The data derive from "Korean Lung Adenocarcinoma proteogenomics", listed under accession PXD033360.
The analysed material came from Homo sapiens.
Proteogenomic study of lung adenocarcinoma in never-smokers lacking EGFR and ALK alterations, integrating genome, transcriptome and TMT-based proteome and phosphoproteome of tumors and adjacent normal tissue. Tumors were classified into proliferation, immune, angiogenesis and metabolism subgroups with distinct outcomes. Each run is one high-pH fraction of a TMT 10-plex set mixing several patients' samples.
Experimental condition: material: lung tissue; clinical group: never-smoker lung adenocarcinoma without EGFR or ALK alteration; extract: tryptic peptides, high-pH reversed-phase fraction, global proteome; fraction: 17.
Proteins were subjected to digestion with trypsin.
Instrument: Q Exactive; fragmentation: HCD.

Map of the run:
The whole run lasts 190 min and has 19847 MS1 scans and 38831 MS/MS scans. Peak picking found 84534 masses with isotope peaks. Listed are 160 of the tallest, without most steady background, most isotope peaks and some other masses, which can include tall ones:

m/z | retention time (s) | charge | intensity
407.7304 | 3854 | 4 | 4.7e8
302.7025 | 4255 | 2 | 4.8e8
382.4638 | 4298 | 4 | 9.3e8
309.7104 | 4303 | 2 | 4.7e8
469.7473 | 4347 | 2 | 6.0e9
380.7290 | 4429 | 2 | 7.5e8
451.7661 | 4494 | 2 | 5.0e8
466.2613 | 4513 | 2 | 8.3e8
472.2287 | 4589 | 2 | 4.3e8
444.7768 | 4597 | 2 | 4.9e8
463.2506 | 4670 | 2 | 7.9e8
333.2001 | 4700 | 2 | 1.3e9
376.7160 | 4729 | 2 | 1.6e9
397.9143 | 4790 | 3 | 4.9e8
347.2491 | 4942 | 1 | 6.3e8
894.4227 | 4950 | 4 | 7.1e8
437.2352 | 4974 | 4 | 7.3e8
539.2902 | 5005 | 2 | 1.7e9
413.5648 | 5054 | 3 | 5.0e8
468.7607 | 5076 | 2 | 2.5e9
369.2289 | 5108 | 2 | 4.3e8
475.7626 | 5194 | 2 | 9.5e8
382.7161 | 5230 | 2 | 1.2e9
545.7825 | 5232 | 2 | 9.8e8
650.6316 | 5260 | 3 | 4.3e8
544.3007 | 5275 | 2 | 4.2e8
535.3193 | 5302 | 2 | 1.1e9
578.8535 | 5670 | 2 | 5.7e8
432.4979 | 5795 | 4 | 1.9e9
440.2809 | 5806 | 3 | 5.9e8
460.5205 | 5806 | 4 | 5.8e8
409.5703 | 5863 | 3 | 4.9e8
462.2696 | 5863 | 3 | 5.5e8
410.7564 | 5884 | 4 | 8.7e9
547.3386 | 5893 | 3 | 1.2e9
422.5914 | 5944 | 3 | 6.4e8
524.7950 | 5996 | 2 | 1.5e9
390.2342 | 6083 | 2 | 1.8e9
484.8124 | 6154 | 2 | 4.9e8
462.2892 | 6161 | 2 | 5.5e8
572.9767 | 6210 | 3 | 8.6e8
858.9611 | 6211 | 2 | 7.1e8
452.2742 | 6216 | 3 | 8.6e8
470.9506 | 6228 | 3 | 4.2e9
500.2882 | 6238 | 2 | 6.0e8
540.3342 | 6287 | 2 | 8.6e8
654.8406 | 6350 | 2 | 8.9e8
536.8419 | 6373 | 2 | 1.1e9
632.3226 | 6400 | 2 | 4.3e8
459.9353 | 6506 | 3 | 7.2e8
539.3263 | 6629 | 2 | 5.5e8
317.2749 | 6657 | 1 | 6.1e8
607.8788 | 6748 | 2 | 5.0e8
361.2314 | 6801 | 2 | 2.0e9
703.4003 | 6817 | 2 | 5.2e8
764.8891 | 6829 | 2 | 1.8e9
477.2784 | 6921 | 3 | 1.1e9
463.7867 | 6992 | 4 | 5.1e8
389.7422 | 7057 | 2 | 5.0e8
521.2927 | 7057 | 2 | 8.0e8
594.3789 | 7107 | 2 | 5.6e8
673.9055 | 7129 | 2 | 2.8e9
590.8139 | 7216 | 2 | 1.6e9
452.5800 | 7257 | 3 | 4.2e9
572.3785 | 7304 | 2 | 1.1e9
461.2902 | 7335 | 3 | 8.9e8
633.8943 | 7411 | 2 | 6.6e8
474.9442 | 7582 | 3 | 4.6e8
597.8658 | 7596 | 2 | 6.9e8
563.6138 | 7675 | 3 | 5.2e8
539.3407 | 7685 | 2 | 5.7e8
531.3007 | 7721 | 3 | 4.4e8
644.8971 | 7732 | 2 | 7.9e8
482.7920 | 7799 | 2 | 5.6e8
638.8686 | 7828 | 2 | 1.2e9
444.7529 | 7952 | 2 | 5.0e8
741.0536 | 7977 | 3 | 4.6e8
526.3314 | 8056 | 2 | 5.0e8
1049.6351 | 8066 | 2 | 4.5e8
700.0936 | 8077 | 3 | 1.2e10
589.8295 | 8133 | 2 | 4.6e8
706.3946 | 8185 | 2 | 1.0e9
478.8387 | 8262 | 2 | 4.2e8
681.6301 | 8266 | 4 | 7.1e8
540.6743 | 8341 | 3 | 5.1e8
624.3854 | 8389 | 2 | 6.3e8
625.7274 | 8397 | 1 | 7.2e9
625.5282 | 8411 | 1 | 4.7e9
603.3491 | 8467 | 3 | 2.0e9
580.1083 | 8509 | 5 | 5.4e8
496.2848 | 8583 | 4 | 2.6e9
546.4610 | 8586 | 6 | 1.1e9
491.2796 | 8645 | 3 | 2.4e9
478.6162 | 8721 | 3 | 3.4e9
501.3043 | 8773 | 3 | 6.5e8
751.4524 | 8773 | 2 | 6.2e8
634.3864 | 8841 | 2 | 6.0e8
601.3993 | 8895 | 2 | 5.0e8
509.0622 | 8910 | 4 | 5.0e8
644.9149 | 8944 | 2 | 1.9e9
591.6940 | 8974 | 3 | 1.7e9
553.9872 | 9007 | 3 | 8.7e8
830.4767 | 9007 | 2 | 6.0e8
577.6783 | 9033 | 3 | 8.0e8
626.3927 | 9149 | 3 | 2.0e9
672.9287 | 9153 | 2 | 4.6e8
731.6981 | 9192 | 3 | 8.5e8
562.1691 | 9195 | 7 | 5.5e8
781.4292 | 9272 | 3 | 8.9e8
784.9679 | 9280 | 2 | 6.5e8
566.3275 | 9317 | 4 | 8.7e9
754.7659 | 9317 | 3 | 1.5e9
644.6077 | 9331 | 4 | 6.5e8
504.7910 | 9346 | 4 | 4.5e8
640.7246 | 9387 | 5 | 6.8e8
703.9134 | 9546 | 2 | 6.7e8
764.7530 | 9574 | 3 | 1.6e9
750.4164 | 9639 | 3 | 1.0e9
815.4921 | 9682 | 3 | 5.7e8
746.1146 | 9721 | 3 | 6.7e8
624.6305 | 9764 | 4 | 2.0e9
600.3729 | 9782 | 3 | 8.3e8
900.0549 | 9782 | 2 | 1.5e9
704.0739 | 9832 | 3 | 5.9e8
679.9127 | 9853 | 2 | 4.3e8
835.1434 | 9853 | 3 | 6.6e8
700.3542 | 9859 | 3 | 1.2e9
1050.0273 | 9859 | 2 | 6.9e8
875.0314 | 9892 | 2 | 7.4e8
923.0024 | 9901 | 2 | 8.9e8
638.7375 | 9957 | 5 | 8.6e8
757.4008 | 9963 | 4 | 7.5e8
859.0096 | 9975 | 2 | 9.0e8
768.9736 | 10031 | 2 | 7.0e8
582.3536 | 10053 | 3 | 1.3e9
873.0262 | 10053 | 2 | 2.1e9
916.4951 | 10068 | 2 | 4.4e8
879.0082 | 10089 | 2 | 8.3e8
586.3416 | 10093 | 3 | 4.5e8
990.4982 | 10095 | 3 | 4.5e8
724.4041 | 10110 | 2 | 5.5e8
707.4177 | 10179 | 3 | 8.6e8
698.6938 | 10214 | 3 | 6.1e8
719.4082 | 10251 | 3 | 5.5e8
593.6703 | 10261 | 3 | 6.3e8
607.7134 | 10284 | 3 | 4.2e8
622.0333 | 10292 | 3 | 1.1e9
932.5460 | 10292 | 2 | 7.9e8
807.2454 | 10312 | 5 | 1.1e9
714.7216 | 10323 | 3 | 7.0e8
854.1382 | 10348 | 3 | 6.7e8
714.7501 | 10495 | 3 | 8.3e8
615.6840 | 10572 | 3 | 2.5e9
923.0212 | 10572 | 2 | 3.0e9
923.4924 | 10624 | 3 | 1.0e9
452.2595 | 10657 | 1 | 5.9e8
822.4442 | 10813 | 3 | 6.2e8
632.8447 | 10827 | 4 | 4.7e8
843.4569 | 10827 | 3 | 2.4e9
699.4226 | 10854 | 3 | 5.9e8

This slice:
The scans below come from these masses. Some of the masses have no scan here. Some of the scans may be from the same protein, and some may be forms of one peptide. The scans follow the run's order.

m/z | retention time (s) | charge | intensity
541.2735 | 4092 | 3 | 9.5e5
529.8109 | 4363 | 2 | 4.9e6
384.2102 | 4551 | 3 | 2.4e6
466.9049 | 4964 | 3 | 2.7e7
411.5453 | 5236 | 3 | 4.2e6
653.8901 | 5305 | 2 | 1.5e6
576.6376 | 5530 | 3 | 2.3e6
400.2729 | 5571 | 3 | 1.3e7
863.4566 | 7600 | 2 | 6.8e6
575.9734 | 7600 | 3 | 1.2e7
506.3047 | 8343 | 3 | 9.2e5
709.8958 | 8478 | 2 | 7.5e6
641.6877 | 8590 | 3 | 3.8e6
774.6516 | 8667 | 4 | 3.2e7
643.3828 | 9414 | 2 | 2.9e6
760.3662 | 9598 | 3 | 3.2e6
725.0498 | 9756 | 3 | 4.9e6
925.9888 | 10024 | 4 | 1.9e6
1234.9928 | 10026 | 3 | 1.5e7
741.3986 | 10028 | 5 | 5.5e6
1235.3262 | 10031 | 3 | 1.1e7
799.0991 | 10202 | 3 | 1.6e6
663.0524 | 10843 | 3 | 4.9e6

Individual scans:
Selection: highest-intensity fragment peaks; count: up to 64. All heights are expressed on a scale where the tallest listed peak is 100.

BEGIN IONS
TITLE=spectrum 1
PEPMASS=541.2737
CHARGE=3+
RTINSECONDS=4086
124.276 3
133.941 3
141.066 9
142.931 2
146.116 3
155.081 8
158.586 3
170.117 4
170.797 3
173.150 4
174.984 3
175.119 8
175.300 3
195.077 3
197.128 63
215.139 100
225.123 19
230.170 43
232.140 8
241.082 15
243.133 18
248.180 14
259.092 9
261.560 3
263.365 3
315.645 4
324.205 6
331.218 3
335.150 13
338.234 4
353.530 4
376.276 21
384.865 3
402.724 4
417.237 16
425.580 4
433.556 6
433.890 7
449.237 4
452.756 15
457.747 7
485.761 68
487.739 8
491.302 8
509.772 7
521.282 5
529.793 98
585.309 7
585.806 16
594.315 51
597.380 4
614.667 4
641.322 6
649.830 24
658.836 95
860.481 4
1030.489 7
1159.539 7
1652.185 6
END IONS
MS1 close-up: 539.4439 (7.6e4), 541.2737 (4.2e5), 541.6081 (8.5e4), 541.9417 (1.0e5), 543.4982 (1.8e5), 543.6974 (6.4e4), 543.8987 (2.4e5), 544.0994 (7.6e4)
Assignment: no reliable match

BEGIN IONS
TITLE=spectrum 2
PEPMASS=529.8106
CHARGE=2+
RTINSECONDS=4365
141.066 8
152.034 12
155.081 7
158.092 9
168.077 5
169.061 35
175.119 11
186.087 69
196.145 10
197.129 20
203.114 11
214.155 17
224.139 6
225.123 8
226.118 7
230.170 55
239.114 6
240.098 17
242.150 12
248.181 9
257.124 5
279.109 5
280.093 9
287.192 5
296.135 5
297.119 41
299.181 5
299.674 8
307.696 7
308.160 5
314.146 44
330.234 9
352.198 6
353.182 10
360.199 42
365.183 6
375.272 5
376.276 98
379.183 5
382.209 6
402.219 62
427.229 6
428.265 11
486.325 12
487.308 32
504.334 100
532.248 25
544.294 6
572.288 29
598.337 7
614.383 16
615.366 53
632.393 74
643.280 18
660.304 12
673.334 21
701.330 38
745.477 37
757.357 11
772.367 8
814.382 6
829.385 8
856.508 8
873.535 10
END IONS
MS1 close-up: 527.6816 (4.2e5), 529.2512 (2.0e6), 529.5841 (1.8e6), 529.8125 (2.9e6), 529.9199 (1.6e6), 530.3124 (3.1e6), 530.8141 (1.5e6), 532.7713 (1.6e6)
Assignment: GQQLQQK[+229.1629] (near certain, 99%)
From: Secernin-2 (SCRN2, Q96FV2)
Identified fragments: y1 +K[+229.1629] (376.28) | y2 +Q (504.33) | y3 +Q (632.39) | y4 +L (745.48) | y5 +Q (873.54) | b2 +GQ (186.09) | b3 +Q (314.15) | b4 +L (427.23) | y2-H2O (486.33) | y2-NH3 (487.31) | y3-H2O (614.38) | y3-NH3 (615.37) | y5-NH3 (856.51) | b2-H2O (168.08) | b2-NH3 (169.06) | b3-H2O (296.14) | b3-NH3 (297.12) | a2 (158.09) | internal-QL-CO (214.16) | internal-QL (242.15) | internal-QQ (257.12) | cleaved tag (230.17)

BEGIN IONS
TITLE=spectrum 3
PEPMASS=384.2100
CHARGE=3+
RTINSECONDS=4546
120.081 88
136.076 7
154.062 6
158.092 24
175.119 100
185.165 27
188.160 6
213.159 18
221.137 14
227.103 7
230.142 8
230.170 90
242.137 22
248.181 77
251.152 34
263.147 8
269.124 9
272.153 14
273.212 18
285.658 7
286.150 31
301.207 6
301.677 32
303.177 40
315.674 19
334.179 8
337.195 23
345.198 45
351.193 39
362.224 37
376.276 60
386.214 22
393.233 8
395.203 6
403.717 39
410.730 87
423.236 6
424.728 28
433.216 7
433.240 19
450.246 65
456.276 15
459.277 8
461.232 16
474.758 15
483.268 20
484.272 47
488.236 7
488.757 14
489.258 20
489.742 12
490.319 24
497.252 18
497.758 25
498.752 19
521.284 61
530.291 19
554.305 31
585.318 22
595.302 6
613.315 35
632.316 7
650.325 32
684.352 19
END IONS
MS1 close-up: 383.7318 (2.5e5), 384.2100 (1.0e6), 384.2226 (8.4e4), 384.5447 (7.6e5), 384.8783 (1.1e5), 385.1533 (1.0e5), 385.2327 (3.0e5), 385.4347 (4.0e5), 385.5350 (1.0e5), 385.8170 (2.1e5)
Assignment: [+229.1629]-DREAFQR (near certain, 99%)
From: Ribonuclease P protein subunit p21 (RPP21, Q9H633)
Identified fragments: y1 +R (175.12) | y2 +Q (303.18) | y3 +F (450.25) | y4 +A (521.28) | y5 +E (650.33) | y6++ +R (403.72) | b1 +[+229.1629]-D (345.20) | b2++ +R (251.15) | b3++ +E (315.67) | b4++ +A (351.19) | b5++ +F (424.73) | b6++ +Q (488.76) | y1-NH3 (158.09) | y2-NH3 (286.15) | y3-NH3 (433.22) | y5-H2O (632.32) | y6-NH3++ (395.20) | b2-NH3 (484.27) | b3-NH3 (613.32) | b4-NH3 (684.35) | Imm-F (120.08) | cleaved tag (230.17)

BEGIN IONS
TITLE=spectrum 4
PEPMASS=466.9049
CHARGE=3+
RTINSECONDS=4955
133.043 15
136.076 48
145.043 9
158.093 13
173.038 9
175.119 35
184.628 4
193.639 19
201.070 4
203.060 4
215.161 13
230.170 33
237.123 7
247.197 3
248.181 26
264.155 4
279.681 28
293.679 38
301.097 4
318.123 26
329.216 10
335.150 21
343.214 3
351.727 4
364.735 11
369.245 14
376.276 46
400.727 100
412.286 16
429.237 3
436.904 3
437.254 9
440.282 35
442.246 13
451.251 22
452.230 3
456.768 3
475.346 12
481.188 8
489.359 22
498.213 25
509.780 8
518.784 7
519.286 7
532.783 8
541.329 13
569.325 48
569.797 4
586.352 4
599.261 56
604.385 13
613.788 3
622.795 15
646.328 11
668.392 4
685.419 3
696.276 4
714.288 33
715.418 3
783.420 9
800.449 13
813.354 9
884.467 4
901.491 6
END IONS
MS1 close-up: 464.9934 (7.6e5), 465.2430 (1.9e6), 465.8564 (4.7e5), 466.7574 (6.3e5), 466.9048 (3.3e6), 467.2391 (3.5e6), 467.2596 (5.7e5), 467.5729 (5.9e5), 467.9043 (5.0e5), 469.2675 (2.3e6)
Assignment: [+229.1629]-RAEVDTYC[+57.0215]R (near certain, 99%)
From: HLA class II histocompatibility antigen, DR beta 4 chain (HLA-DRB4, P13762)
Identified fragments: y1 +R (175.12) | y2 +C[+57.0215] (335.15) | y3 +Y (498.21) | y4 +T (599.26) | y5 +D (714.29) | y6 +V (813.35) | b1++ +[+229.1629]-R (193.64) | b3 +AE (586.35) | b3++ (293.68) | b4 +V (685.42) | b4++ (343.21) | b5 +D (800.45) | b5++ (400.73) | b6 +T (901.49) | b6++ (451.25) | b7++ +Y (532.78) | y1-NH3 (158.09) | y2-NH3 (318.12) | y3-NH3 (481.19) | y5-H2O (696.28) | b2-NH3 (440.28) | b3-NH3 (569.33) | b4-NH3 (668.39) | b5-NH3 (783.42) | b6-NH3 (884.47) | b6-H2O++ (442.25) | Imm-C(cam) (133.04) | Imm-Y (136.08) | cleaved tag (230.17)

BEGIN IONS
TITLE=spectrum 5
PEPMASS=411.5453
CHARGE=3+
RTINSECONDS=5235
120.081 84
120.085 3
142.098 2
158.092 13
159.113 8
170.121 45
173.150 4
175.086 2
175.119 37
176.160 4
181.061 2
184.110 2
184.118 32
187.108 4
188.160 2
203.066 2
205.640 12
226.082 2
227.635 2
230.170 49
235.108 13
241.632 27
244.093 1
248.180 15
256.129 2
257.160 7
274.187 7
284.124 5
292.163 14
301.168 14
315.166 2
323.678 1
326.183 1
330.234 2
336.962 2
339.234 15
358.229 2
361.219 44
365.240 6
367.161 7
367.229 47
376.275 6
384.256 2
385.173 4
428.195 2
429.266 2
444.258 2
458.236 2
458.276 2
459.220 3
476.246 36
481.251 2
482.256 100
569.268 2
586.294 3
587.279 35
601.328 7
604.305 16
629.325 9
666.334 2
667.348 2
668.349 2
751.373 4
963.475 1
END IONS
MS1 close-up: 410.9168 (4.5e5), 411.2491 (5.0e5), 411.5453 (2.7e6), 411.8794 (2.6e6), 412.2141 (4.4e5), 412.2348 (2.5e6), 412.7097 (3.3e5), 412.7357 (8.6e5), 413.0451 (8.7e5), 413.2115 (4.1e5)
Assignment: [+229.1629]-HDFQDSVR (near certain, 99%)
From: Integrin alpha-1 (ITGA1, P56199)
Identified fragments: y1 +R (175.12) | y2 +V (274.19) | y3 +S (361.22) | y4 +D (476.25) | y5 +Q (604.31) | y6 +F (751.37) | b1 +[+229.1629]-H (367.23) | b1++ (184.12) | b2 +D (482.26) | b2++ (241.63) | b3 +F (629.33) | b3++ (315.17) | y1-NH3 (158.09) | y2-NH3 (257.16) | y4-H2O (458.24) | y4-NH3 (459.22) | y5-H2O (586.29) | y5-NH3 (587.28) | b5-NH3++ (428.20) | a1 (339.23) | a3 (601.33) | internal-SV-CO (159.11) | internal-SV (187.11) | internal-DS (203.07) | internal-QD (244.09) | Imm-F (120.08) | cleaved tag (230.17)

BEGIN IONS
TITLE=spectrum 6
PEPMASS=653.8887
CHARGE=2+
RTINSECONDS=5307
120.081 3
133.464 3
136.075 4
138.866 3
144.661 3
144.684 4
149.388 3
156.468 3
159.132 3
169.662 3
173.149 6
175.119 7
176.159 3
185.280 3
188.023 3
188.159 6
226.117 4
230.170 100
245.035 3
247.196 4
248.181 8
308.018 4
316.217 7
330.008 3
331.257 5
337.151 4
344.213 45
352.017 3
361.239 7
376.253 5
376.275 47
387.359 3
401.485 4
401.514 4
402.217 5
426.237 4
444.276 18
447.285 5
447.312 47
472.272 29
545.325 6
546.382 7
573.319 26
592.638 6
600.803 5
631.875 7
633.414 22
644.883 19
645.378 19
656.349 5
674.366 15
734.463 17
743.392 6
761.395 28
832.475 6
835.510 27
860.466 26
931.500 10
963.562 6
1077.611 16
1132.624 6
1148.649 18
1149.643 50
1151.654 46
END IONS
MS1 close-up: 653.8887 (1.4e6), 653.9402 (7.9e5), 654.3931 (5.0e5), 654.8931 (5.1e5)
Assignment: [+229.1629]-NQTTSVAK[+229.1629] (near certain, 99%)
From: Nucleoporin p54 (NUP54, Q7Z3B4)
Identified fragments: y1 +K[+229.1629] (376.28) | y2 +A (447.31) | y3 +V (546.38) | y4 +S (633.41) | y5 +T (734.46) | y6 +T (835.51) | y7 +Q (963.56) | b1 +[+229.1629]-N (344.21) | b2 +Q (472.27) | b3 +T (573.32) | b4 +T (674.37) | b5 +S (761.40) | b6 +V (860.47) | b7 +A (931.50) | b4-H2O (656.35) | b5-H2O (743.39) | a1 (316.22) | a2 (444.28) | a3 (545.33) | a6 (832.48) | parent-H2O++ (644.88) | parent-NH3++ (645.38) | cleaved tag (230.17)

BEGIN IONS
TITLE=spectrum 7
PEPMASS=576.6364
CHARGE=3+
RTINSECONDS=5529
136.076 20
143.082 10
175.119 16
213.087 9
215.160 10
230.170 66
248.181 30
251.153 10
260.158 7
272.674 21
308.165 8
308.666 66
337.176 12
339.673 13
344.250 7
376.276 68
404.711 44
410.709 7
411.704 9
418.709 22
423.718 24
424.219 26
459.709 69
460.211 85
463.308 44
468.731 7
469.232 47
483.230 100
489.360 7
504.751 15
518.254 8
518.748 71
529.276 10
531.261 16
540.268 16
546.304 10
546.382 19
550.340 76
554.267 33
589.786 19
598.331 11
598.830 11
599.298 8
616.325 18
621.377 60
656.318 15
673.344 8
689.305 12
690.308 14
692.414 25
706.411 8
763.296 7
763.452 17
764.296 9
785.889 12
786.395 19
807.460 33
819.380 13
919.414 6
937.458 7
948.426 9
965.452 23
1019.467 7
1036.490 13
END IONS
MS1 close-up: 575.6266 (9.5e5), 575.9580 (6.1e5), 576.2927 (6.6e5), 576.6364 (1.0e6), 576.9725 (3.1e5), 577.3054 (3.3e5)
Assignment: [+229.1629]-RDDGYEAAASSK[+229.1629] (near certain, 99%)
From: U4/U6.U5 tri-snRNP-associated protein 1 (SART1, O43290)
Identified fragments: y1 +K[+229.1629] (376.28) | y2 +S (463.31) | y3 +S (550.34) | y4 +A (621.38) | y5 +A (692.41) | y6 +A (763.45) | b2++ +[+229.1629]-RD (251.15) | b3 +D (616.33) | b3++ (308.67) | b4 +G (673.34) | b4++ (337.18) | b5++ +Y (418.71) | b6 +E (965.45) | b6++ (483.23) | b7 +A (1036.49) | b7++ (518.75) | b8++ +A (554.27) | b9++ +A (589.79) | b3-NH3 (599.30) | b4-NH3 (656.32) | b5-NH3 (819.38) | b6-NH3 (948.43) | b7-NH3 (1019.47) | a6 (937.46) | internal-AA (143.08) | Imm-Y (136.08) | cleaved tag (230.17)

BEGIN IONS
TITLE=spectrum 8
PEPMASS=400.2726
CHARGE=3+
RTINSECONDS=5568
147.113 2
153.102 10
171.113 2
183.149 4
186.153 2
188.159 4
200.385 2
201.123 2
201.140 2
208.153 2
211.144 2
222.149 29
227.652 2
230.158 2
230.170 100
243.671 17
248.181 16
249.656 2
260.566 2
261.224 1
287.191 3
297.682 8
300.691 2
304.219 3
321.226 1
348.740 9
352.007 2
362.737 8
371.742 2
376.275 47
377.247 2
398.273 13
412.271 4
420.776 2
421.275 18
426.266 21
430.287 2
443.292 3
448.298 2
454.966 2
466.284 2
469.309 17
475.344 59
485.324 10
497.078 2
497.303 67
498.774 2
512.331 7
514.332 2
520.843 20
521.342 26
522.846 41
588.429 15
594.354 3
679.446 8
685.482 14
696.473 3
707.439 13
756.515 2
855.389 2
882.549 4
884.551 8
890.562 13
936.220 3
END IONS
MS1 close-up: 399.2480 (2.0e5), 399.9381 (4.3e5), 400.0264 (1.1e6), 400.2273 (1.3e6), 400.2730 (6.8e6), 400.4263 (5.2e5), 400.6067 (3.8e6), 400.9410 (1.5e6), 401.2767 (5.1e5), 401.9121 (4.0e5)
Assignment: [+229.1629]-GRAPLVK[+229.1629] (near certain, 99%)
From: Ensconsin (MAP7, Q14244)
Identified fragments: y1 +K[+229.1629] (376.28) | y2 +V (475.34) | y3 +L (588.43) | y4 +P (685.48) | y5 +A (756.52) | b1 +[+229.1629]-G (287.19) | b2 +R (443.29) | b2++ (222.15) | b3 +A (514.33) | b5++ +PL (362.74) | b6++ +V (412.27) | y6-NH3++ (448.30) | b2-NH3 (426.27) | b3-NH3 (497.30) | b4-NH3 (594.35) | b4-NH3++ (297.68) | b5-NH3 (707.44) | internal-PL-CO (183.15) | internal-PL (211.14) | cleaved tag (230.17)

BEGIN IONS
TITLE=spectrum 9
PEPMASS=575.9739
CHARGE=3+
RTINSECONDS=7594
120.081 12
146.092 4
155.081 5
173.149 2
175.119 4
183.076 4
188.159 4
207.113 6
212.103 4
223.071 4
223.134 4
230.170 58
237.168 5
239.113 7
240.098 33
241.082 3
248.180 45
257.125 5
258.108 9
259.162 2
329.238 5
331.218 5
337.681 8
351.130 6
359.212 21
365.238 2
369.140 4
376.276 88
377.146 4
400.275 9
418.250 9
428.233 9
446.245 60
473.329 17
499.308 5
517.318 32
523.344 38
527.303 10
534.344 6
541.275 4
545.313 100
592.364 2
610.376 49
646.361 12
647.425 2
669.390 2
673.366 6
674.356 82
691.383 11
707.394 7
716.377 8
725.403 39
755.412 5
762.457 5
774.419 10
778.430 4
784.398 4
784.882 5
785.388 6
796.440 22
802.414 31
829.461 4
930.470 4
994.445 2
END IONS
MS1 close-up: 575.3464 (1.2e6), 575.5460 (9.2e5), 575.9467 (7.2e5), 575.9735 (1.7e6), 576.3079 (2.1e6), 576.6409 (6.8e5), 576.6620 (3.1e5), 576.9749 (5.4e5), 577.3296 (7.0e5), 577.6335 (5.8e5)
Assignment: [+229.1629]-ESVEQQADSFK[+229.1629] (near certain, 99%)
From: Dynamin-like GTPase OPA1, mitochondrial (OPA1, O60313)
Identified fragments: y1 +K[+229.1629] (376.28) | y2 +F (523.34) | y3 +S (610.38) | y4 +D (725.40) | y5 +A (796.44) | b1 +[+229.1629]-E (359.21) | b2 +S (446.25) | b3 +V (545.31) | b4 +E (674.36) | b5 +Q (802.41) | b6 +Q (930.47) | y3-H2O (592.36) | y4-H2O (707.39) | y5-H2O (778.43) | b2-H2O (428.23) | b3-H2O (527.30) | b5-H2O (784.40) | b5-NH3 (785.39) | a1 (331.22) | a2 (418.25) | a3 (517.32) | a4 (646.36) | a5 (774.42) | internal-EQ-H2O (240.10) | internal-QQ (257.13) | internal-EQ (258.11) | Imm-F (120.08) | cleaved tag (230.17)

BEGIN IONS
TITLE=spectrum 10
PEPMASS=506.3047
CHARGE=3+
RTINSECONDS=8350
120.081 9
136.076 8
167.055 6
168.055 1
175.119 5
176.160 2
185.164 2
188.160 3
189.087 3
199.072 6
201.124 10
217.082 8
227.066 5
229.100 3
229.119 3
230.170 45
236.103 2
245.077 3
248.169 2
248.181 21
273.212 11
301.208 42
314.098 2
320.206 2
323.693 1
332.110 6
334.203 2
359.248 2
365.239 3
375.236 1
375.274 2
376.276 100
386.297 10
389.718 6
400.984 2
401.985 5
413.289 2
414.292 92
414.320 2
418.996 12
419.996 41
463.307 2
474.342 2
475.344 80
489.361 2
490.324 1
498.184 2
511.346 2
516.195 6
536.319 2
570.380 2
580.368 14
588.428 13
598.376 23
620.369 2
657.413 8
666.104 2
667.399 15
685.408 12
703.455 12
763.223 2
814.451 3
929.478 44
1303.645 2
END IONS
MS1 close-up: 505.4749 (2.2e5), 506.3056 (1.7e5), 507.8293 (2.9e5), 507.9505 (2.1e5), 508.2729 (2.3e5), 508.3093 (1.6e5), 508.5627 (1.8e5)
Assignment: [+229.1629]-ALPSSEDLVK[+229.1629] (near certain, 99%)
From: Dynamin-like GTPase OPA1, mitochondrial (OPA1, O60313)
Identified fragments: y1 +K[+229.1629] (376.28) | y2 +V (475.34) | y3 +L (588.43) | y4 +D (703.46) | b1 +[+229.1629]-A (301.21) | b2 +L (414.29) | b3 +P (511.35) | b4 +S (598.38) | b5 +S (685.41) | b6 +E (814.45) | b7 +D (929.48) | y1-NH3 (359.25) | b4-H2O (580.37) | b5-H2O (667.40) | a1 (273.21) | a2 (386.30) | a4 (570.38) | a5 (657.41) | internal-SE-CO (189.09) | internal-SE-H2O (199.07) | internal-DL-CO (201.12) | internal-SE (217.08) | internal-ED-H2O (227.07) | internal-DL (229.12) | internal-ED (245.08) | internal-SED-H2O (314.10) | internal-SED (332.11) | internal-PSSED (516.20) | cleaved tag (230.17)

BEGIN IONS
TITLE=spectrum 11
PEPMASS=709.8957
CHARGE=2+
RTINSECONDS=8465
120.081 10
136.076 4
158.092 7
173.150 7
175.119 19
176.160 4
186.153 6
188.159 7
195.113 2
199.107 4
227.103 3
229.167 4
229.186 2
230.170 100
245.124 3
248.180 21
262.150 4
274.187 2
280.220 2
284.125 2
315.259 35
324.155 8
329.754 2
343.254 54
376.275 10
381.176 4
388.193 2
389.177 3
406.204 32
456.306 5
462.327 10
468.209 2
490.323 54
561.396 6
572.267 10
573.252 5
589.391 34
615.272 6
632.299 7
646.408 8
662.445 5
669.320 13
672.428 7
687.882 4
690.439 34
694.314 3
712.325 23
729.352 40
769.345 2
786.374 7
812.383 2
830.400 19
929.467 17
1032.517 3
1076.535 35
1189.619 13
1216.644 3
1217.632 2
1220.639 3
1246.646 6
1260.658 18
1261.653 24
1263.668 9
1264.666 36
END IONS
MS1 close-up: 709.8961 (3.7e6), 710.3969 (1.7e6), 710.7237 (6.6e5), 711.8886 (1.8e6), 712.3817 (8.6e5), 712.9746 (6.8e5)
Assignment: [+229.1629]-LFVTPPEGSSR (near certain, 99%)
From: Ensconsin (MAP7, Q14244)
Identified fragments: y1 +R (175.12) | y2 +S (262.15) | y4 +GS (406.20) | y6 +PE (632.30) | y7 +P (729.35) | y8 +T (830.40) | y9 +V (929.47) | y10 +F (1076.54) | b1 +[+229.1629]-L (343.25) | b2 +F (490.32) | b3 +V (589.39) | b4 +T (690.44) | y1-NH3 (158.09) | y2-NH3 (245.12) | y4-H2O (388.19) | y4-NH3 (389.18) | y6-NH3 (615.27) | y7-NH3 (712.33) | y8-H2O (812.38) | b4-H2O (672.43) | a1 (315.26) | a2 (462.33) | a3 (561.40) | a4 (662.45) | internal-PP (195.11) | internal-TP (199.11) | internal-PE (227.10) | internal-PEG (284.13) | internal-PPE (324.16) | internal-PPEG (381.18) | internal-PPEGS (468.21) | Imm-F (120.08) | cleaved tag (230.17)

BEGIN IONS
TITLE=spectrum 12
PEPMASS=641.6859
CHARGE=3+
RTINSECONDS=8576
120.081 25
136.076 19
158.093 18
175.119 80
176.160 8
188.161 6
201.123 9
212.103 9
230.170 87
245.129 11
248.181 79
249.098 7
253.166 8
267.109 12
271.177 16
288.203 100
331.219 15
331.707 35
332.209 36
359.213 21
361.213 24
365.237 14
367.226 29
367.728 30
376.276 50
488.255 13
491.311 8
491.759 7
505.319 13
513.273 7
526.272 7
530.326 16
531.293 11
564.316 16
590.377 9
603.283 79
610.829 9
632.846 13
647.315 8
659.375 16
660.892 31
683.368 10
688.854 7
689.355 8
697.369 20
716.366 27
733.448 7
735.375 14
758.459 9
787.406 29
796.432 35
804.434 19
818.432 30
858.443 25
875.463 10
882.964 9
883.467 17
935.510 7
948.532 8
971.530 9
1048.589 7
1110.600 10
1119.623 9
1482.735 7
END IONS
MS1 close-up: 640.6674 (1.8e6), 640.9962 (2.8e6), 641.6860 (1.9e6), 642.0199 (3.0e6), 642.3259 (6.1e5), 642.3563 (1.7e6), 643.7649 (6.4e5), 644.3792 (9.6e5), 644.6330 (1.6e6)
Assignment: [+229.1629]-EEDLAALRHEIELR (near certain, 99%)
From: Dynamin-like GTPase OPA1, mitochondrial (OPA1, O60313)
Identified fragments: y1 +R (175.12) | y2 +L (288.20) | y4 +IE (530.33) | y5 +E (659.38) | y6 +H (796.43) | y11++ (660.89) | b1 +[+229.1629]-E (359.21) | b2 +E (488.26) | b3 +D (603.28) | b4 +L (716.37) | b5 +A (787.41) | b6 +A (858.44) | b7 +L (971.53) | b8++ +R (564.32) | b9++ +H (632.85) | b10++ +E (697.37) | b12++ +IE (818.43) | y1-NH3 (158.09) | y2-NH3 (271.18) | y7-NH3 (935.51) | y8-NH3 (1048.59) | y9-NH3 (1119.62) | b8-NH3 (1110.60) | b10-NH3++ (688.85) | a1 (331.22) | internal-HE-H2O (249.10) | internal-HE (267.11) | cleaved tag (230.17) | b10-NH3++ isotope (689.36)

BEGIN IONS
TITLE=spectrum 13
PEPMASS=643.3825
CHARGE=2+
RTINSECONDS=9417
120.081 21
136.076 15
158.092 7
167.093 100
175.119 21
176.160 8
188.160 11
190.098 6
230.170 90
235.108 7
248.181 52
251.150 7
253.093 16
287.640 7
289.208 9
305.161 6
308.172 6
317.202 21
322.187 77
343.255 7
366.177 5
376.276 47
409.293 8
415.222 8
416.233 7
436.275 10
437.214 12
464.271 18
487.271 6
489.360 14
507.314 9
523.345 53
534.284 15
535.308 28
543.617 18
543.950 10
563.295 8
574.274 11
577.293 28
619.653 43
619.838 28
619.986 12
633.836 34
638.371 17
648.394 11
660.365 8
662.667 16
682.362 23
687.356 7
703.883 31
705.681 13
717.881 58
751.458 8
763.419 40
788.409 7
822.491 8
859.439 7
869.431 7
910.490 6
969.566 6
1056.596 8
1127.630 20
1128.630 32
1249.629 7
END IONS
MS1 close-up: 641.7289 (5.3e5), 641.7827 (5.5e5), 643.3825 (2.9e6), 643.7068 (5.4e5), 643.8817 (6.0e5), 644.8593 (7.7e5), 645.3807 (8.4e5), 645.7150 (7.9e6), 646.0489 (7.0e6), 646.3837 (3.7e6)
Assignment: [+229.1629]-SFAIN[+0.9840]FK[+229.1629] (near certain, 99%)
From: Galectin-4 (LGALS4, P56470)
Identified fragments: y1 +K[+229.1629] (376.28) | y2 +F (523.35) | y3 +N[+0.9840] (638.37) | y4 +I (751.46) | y5 +A (822.49) | y6 +F (969.57) | b1 +[+229.1629]-S (317.20) | b2 +F (464.27) | b3 +A (535.31) | b4 +I (648.39) | b5 +N[+0.9840] (763.42) | b6 +F (910.49) | a1 (289.21) | a2 (436.28) | a3 (507.31) | Imm-F (120.08) | cleaved tag (230.17)

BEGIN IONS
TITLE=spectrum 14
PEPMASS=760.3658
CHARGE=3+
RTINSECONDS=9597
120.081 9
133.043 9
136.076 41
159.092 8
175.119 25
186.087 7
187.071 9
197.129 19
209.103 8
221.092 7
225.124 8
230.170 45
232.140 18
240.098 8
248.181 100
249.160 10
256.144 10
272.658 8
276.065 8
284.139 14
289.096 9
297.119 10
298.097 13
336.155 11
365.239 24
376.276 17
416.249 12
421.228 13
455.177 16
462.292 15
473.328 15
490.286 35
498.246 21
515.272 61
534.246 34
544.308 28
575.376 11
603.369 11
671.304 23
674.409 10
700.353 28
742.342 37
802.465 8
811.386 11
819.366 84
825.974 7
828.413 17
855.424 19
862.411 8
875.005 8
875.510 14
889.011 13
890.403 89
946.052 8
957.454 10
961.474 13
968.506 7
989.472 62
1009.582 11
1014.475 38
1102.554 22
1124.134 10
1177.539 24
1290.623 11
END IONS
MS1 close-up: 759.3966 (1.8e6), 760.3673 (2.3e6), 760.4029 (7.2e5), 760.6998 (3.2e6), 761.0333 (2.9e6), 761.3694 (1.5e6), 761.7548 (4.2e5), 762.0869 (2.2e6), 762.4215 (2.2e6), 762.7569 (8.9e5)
Assignment: [+229.1629]-WQC[+57.0215]DAVLYGEQGQPWGR (near certain, 99%)
From: Integrin alpha-M (ITGAM, P11215)
Identified fragments: y1 +R (175.12) | y2 +G (232.14) | y4 +PW (515.27) | y6 +GQ (700.35) | y7 +Q (828.41) | y8 +E (957.45) | y9 +G (1014.48) | y10 +Y (1177.54) | y11 +L (1290.62) | b1 +[+229.1629]-W (416.25) | b2 +Q (544.31) | b4 +C[+57.0215]D (819.37) | b5 +A (890.40) | b6 +V (989.47) | b7 +L (1102.55) | y4-NH3 (498.25) | y7-NH3 (811.39) | a5 (862.41) | a6 (961.47) | internal-QG (186.09) | internal-DA (187.07) | internal-YG (221.09) | internal-PW-CO (256.14) | internal-C[+57.0215]D (276.07) | internal-PW (284.14) | internal-QC[+57.0215] (289.10) | Imm-C(cam) (133.04) | Imm-Y (136.08) | Imm-W (159.09) | cleaved tag (230.17)

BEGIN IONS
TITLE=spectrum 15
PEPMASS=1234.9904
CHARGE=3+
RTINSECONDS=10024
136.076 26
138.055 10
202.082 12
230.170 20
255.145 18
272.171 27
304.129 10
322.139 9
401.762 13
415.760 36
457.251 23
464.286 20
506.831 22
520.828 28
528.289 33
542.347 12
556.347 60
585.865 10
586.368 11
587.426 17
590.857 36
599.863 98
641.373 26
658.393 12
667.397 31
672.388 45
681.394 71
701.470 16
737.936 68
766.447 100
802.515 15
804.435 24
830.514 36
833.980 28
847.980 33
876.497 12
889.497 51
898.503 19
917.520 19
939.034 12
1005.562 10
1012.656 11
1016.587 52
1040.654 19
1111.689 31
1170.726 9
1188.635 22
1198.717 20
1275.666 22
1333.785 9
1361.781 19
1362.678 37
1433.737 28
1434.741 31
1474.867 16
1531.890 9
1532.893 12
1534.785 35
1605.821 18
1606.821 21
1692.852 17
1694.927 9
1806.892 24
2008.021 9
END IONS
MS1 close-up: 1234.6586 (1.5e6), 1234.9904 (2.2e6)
Assignment: [+229.1629]-K[+229.1629]NEPLASYLGYTVNSATASSGDVLYIAGQPR selected as M+2 (very likely, 85%) or [+229.1629]-K[+229.1629]NEPLASYLGYTVN[+0.9840]SATASSGDVLYIAGQPR selected as M+1 (long shot, 10%)
The extra dalton could be deamidation or an isotope peak.
From: Integrin alpha-1 (ITGA1, P56199)
Identified fragments (top candidate): y2 +PR (272.17) | y4 +GQ (457.25) | y5 +A (528.29) | y6 +I (641.37) | y7 +Y (804.44) | y8 +L (917.52) | y9 +V (1016.59) | y11 +GD (1188.64) | y12 +S (1275.67) | y14 +AS (1433.74) | y15 +T (1534.79) | y16 +A (1605.82) | y17 +S (1692.85) | y18 +N (1806.89) | b1 +[+229.1629]-K[+229.1629] (587.43) | b2 +N (701.47) | b3 +E (830.51) | b3++ (415.76) | b4++ +P (464.29) | b5 +L (1040.65) | b5++ (520.83) | b6 +A (1111.69) | b6++ (556.35) | b7 +S (1198.72) | b7++ (599.86) | b8 +Y (1361.78) | b8++ (681.39) | b9 +L (1474.87) | b9++ (737.94) | b10 +G (1531.89) | b10++ (766.45) | b11++ +Y (847.98) | b12++ +T (898.50) | y2-NH3 (255.15) | b7-H2O++ (590.86) | b8-H2O++ (672.39) | b12-H2O++ (889.50) | b13-H2O++ (939.03) | a3 (802.52) | a5 (1012.66) | a7 (1170.73) | a8 (1333.79) | internal-NS (202.08) | internal-ASY-H2O (304.13) | internal-ASY (322.14) | Imm-Y (136.08) | cleaved tag (230.17) | y14 isotope (1434.74) | b10 isotope (1532.89) | y16 isotope (1606.82)

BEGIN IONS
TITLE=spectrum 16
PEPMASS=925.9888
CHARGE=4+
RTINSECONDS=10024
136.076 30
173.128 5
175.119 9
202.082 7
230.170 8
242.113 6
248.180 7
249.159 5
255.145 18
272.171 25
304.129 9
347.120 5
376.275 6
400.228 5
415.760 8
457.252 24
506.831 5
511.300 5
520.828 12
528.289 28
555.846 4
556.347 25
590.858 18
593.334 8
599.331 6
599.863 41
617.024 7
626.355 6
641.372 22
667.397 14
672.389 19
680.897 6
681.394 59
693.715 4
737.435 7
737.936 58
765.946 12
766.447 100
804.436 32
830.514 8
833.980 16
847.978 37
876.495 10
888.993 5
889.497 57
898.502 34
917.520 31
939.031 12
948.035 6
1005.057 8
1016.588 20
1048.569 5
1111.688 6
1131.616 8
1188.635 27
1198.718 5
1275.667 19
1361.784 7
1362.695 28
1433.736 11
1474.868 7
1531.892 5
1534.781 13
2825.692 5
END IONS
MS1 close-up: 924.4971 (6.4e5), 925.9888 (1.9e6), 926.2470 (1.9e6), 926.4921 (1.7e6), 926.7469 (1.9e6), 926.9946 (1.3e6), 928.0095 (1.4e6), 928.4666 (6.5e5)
Assignment: [+229.1629]-K[+229.1629]NEPLASYLGYTVNSATASSGDVLYIAGQPR (very likely, 90%)
From: Integrin alpha-1 (ITGA1, P56199)
Identified fragments: y1 +R (175.12) | y2 +P (272.17) | y3 +Q (400.23) | y4 +G (457.25) | y5 +A (528.29) | y6 +I (641.37) | y7 +Y (804.44) | y8 +L (917.52) | y9 +V (1016.59) | y10 +D (1131.62) | y11 +G (1188.64) | y12 +S (1275.67) | y13 +S (1362.70) | y14 +A (1433.74) | y15 +T (1534.78) | b3 +[+229.1629]-K[+229.1629]NE (830.51) | b3++ (415.76) | b5++ +PL (520.83) | b6 +A (1111.69) | b6++ (556.35) | b7 +S (1198.72) | b7++ (599.86) | b8 +Y (1361.78) | b8++ (681.39) | b9 +L (1474.87) | b9++ (737.94) | b10 +G (1531.89) | b10++ (766.45) | b11++ +Y (847.98) | b12++ +T (898.50) | b13++ +V (948.04) | b14++ +N (1005.06) | b15++ +S (1048.57) | y2-NH3 (255.15) | b7-H2O++ (590.86) | b8-H2O++ (672.39) | b12-H2O++ (889.50) | b13-H2O++ (939.03) | internal-NS (202.08) | internal-SSGD (347.12) | Imm-Y (136.08) | cleaved tag (230.17)

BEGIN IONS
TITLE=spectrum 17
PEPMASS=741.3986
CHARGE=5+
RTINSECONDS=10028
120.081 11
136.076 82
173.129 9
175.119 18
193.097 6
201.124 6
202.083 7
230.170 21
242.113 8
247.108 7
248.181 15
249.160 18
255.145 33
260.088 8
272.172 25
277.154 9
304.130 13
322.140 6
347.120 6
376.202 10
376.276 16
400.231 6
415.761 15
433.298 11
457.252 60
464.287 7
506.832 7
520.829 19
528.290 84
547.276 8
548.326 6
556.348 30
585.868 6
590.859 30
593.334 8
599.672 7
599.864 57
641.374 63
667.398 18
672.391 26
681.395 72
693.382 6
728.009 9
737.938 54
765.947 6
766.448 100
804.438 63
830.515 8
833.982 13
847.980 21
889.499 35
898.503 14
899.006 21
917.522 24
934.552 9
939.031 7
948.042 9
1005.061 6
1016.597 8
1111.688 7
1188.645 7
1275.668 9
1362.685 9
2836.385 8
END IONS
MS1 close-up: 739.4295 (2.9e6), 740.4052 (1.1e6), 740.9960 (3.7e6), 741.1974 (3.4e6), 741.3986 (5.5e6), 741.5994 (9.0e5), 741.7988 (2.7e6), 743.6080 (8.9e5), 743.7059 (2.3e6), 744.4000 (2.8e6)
Assignment: [+229.1629]-K[+229.1629]NEPLASYLGYTVNSATASSGDVLYIAGQPR selected as M+2 (near certain, 99%)
From: Integrin alpha-1 (ITGA1, P56199)
Identified fragments: y1 +R (175.12) | y2 +P (272.17) | y3 +Q (400.23) | y4 +G (457.25) | y5 +A (528.29) | y6 +I (641.37) | y7 +Y (804.44) | y8 +L (917.52) | y9 +V (1016.60) | y11 +GD (1188.65) | y12 +S (1275.67) | b3 +[+229.1629]-K[+229.1629]NE (830.52) | b3++ (415.76) | b4++ +P (464.29) | b5++ +L (520.83) | b6 +A (1111.69) | b6++ (556.35) | b7++ +S (599.86) | b8++ +Y (681.40) | b9++ +L (737.94) | b10++ +G (766.45) | b11++ +Y (847.98) | b12++ +T (898.50) | b13++ +V (948.04) | b14++ +N (1005.06) | y2-NH3 (255.15) | b7-H2O++ (590.86) | b8-H2O++ (672.39) | b12-H2O++ (889.50) | b13-H2O++ (939.03) | internal-TV-CO (173.13) | internal-TV (201.12) | internal-NS (202.08) | internal-YL-CO (249.16) | internal-SGD (260.09) | internal-YL (277.15) | internal-ASY-H2O (304.13) | internal-ASY (322.14) | internal-SSGD (347.12) | Imm-Y (136.08) | cleaved tag (230.17) | b12++ isotope (899.01)

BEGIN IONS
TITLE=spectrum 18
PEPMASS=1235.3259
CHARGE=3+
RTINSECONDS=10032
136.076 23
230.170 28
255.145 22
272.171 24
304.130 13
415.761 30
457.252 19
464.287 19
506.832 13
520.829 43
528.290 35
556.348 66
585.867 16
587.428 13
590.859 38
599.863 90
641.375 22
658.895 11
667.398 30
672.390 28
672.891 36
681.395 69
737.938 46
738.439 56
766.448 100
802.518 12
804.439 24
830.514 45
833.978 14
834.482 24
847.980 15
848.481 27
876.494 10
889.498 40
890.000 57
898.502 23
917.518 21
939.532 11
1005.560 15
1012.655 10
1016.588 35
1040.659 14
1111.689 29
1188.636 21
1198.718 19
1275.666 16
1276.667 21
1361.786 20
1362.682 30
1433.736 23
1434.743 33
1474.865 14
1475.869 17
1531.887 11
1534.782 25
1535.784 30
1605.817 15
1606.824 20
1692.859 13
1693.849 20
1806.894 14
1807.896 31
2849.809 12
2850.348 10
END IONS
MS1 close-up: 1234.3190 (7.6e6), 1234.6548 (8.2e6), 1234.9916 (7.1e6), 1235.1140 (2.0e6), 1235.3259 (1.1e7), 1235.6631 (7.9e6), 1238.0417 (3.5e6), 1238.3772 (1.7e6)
Assignment: [+229.1629]-K[+229.1629]NEPLASYLGYTVNSATASSGDVLYIAGQPR selected as M+3 (likely, 80%) or [+229.1629]-K[+229.1629]NEPLASYLGYTVN[+0.9840]SATASSGDVLYIAGQPR selected as M+2 (long shot, 20%)
The extra dalton could be deamidation or an isotope peak.
From: Integrin alpha-1 (ITGA1, P56199)
Identified fragments (top candidate): y2 +PR (272.17) | y4 +GQ (457.25) | y5 +A (528.29) | y6 +I (641.38) | y7 +Y (804.44) | y8 +L (917.52) | y9 +V (1016.59) | y11 +GD (1188.64) | y12 +S (1275.67) | y14 +AS (1433.74) | y15 +T (1534.78) | y16 +A (1605.82) | y17 +S (1692.86) | y18 +N (1806.89) | b1 +[+229.1629]-K[+229.1629] (587.43) | b3 +NE (830.51) | b3++ (415.76) | b4++ +P (464.29) | b5 +L (1040.66) | b5++ (520.83) | b6 +A (1111.69) | b6++ (556.35) | b7 +S (1198.72) | b7++ (599.86) | b8 +Y (1361.79) | b8++ (681.40) | b9 +L (1474.87) | b9++ (737.94) | b10 +G (1531.89) | b10++ (766.45) | b11++ +Y (847.98) | b12++ +T (898.50) | y2-NH3 (255.15) | b7-H2O++ (590.86) | b8-H2O++ (672.39) | b12-H2O++ (889.50) | b13-NH3++ (939.53) | b21-H2O++ (1276.67) | a3 (802.52) | a5 (1012.66) | Imm-Y (136.08) | cleaved tag (230.17) | b8-H2O++ isotope (672.89) | b9++ isotope (738.44) | b11++ isotope (848.48) | b12-H2O++ isotope (890.00) | y14 isotope (1434.74) | b9 isotope (1475.87) | y15 isotope (1535.78) | y16 isotope (1606.82) | y17 isotope (1693.85) | y18 isotope (1807.90)

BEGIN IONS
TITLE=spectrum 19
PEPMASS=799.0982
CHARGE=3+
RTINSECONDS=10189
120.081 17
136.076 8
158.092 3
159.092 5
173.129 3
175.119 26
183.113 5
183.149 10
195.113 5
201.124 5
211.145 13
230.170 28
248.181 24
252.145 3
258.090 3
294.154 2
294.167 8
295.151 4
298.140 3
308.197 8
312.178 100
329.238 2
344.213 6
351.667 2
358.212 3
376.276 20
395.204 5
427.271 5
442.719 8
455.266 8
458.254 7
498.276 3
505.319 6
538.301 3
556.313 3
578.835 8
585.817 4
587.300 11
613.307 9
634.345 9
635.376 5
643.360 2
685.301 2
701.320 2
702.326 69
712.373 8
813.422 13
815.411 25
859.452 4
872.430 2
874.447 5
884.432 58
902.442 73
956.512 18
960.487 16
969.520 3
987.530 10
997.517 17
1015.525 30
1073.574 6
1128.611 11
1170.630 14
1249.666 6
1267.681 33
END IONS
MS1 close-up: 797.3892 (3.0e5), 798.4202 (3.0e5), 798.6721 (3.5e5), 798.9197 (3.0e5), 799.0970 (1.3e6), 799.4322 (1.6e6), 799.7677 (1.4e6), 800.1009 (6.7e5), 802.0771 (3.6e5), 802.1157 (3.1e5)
Assignment: [+229.1629]-NNEDISIIPPLFTVSVDHR (near certain, 99%)
From: Translocon-associated protein subunit delta (SSR4, P51571)
Identified fragments: y1 +R (175.12) | y2 +H (312.18) | y5 +SVD (613.31) | y6 +V (712.37) | y7 +T (813.42) | y8 +F (960.49) | y9 +L (1073.57) | y10 +P (1170.63) | y10++ (585.82) | y11 +P (1267.68) | y11++ (634.35) | y17++ (969.52) | b1 +[+229.1629]-N (344.21) | b2 +N (458.25) | b3 +E (587.30) | b4 +D (702.33) | b5 +I (815.41) | b6 +S (902.44) | b7 +I (1015.53) | b8 +I (1128.61) | y1-NH3 (158.09) | y2-H2O (294.17) | y2-NH3 (295.15) | y11-H2O (1249.67) | b4-NH3 (685.30) | b6-H2O (884.43) | b7-H2O (997.52) | a6 (874.45) | a7 (987.53) | internal-IS-CO (173.13) | internal-IS-H2O (183.11) | internal-IP-CO (183.15) | internal-PP (195.11) | internal-IS (201.12) | internal-IP (211.15) | internal-IPP (308.20) | internal-PLF (358.21) | internal-PPLF (455.27) | internal-PPLFT (556.31) | Imm-F (120.08) | cleaved tag (230.17)

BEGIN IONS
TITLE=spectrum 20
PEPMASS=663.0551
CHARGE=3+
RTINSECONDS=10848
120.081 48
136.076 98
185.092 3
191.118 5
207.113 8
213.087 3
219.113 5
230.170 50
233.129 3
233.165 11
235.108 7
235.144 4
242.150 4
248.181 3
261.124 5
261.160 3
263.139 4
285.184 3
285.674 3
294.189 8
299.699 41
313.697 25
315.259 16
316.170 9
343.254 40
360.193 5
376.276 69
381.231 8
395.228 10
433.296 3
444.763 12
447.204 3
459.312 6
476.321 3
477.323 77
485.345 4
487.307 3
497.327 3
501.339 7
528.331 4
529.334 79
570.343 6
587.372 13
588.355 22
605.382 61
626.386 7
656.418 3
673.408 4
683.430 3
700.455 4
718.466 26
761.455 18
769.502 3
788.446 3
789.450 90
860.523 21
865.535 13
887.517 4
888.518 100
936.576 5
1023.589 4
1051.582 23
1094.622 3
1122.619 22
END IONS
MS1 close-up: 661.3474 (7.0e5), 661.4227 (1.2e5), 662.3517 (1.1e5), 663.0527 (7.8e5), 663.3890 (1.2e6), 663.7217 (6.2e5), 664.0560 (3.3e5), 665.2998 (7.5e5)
Assignment: [+229.1629]-IWPYVYAFLQTK[+229.1629] (near certain, 99%)
From: GTP:AMP phosphotransferase AK3, mitochondrial (AK3, Q9UIJ7)
Identified fragments: y1 +K[+229.1629] (376.28) | y2 +T (477.32) | y3 +Q (605.38) | y4 +L (718.47) | y5 +F (865.54) | y6 +A (936.58) | b1 +[+229.1629]-I (343.25) | b2 +W (529.33) | b3 +P (626.39) | b4 +Y (789.45) | b5 +V (888.52) | b6 +Y (1051.58) | b7 +A (1122.62) | y2-H2O (459.31) | y3-H2O (587.37) | y3-NH3 (588.36) | y3-H2O++ (294.19) | y4-H2O (700.46) | a1 (315.26) | a2 (501.34) | a4 (761.46) | a5 (860.52) | a6 (1023.59) | a7 (1094.62) | internal-AF-CO (191.12) | internal-YA-CO (207.11) | internal-AF (219.11) | internal-PY-CO (233.13) | internal-FL-CO (233.17) | internal-YA (235.11) | internal-YV-CO (235.14) | internal-LQ (242.15) | internal-PY (261.12) | internal-FL (261.16) | internal-YV (263.14) | internal-PYV (360.19) | internal-WPY (447.20) | Imm-F (120.08) | Imm-Y (136.08) | cleaved tag (230.17)

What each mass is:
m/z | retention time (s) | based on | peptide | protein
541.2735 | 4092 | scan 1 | unlabelled | -
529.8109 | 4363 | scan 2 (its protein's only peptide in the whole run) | GQQLQQK[+229.1629] | SCRN2 (rests on one peptide)
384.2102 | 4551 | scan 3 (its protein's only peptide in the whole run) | [+229.1629]-DREAFQR | RPP21 (rests on one peptide)
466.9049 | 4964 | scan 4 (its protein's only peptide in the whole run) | [+229.1629]-RAEVDTYC[+57.0215]R | HLA-DRB4 (rests on one peptide)
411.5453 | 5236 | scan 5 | [+229.1629]-HDFQDSVR | ITGA1
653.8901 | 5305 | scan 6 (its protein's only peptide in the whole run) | [+229.1629]-NQTTSVAK[+229.1629] | NUP54 (rests on one peptide)
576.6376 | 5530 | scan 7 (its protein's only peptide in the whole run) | [+229.1629]-RDDGYEAAASSK[+229.1629] | SART1 (rests on one peptide)
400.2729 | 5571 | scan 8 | [+229.1629]-GRAPLVK[+229.1629] | MAP7
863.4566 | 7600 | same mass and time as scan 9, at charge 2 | [+229.1629]-ESVEQQADSFK[+229.1629] | OPA1
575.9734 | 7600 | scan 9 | [+229.1629]-ESVEQQADSFK[+229.1629] | OPA1
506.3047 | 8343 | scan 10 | [+229.1629]-ALPSSEDLVK[+229.1629] | OPA1
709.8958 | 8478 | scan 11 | [+229.1629]-LFVTPPEGSSR | MAP7
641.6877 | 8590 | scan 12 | [+229.1629]-EEDLAALRHEIELR | OPA1
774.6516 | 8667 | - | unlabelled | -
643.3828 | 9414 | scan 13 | [+229.1629]-SFAIN[+0.9840]FK[+229.1629] | LGALS4
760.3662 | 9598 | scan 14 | [+229.1629]-WQC[+57.0215]DAVLYGEQGQPWGR | ITGAM
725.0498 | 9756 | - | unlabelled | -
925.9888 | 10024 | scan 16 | [+229.1629]-K[+229.1629]NEPLASYLGYTVNSATASSGDVLYIAGQPR | ITGA1
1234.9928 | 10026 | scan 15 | [+229.1629]-K[+229.1629]NEPLASYLGYTVNSATASSGDVLYIAGQPR selected as M+2 | ITGA1
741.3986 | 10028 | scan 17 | [+229.1629]-K[+229.1629]NEPLASYLGYTVNSATASSGDVLYIAGQPR selected as M+2 | ITGA1
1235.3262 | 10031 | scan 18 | [+229.1629]-K[+229.1629]NEPLASYLGYTVNSATASSGDVLYIAGQPR selected as M+3 (uncertain) | ITGA1
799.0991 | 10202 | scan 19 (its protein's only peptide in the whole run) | [+229.1629]-NNEDISIIPPLFTVSVDHR | SSR4 (rests on one peptide)
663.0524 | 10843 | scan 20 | [+229.1629]-IWPYVYAFLQTK[+229.1629] | AK3

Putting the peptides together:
- Scans 5, 15, 16, 17 and 18: 2 peptides of Integrin alpha-1 (ITGA1, P56199). These scans cover residues 428-458 and 767-774 of its 1179 residues.
- Scans 8 and 11: 2 peptides of Ensconsin (MAP7, Q14244). These scans cover residues 274-284 and 400-406 of its 749 residues.
- Scans 9, 10 and 12: 3 peptides of Dynamin-like GTPase OPA1, mitochondrial (OPA1, O60313). These scans cover residues 155-164, 353-366 and 558-568 of its 960 residues.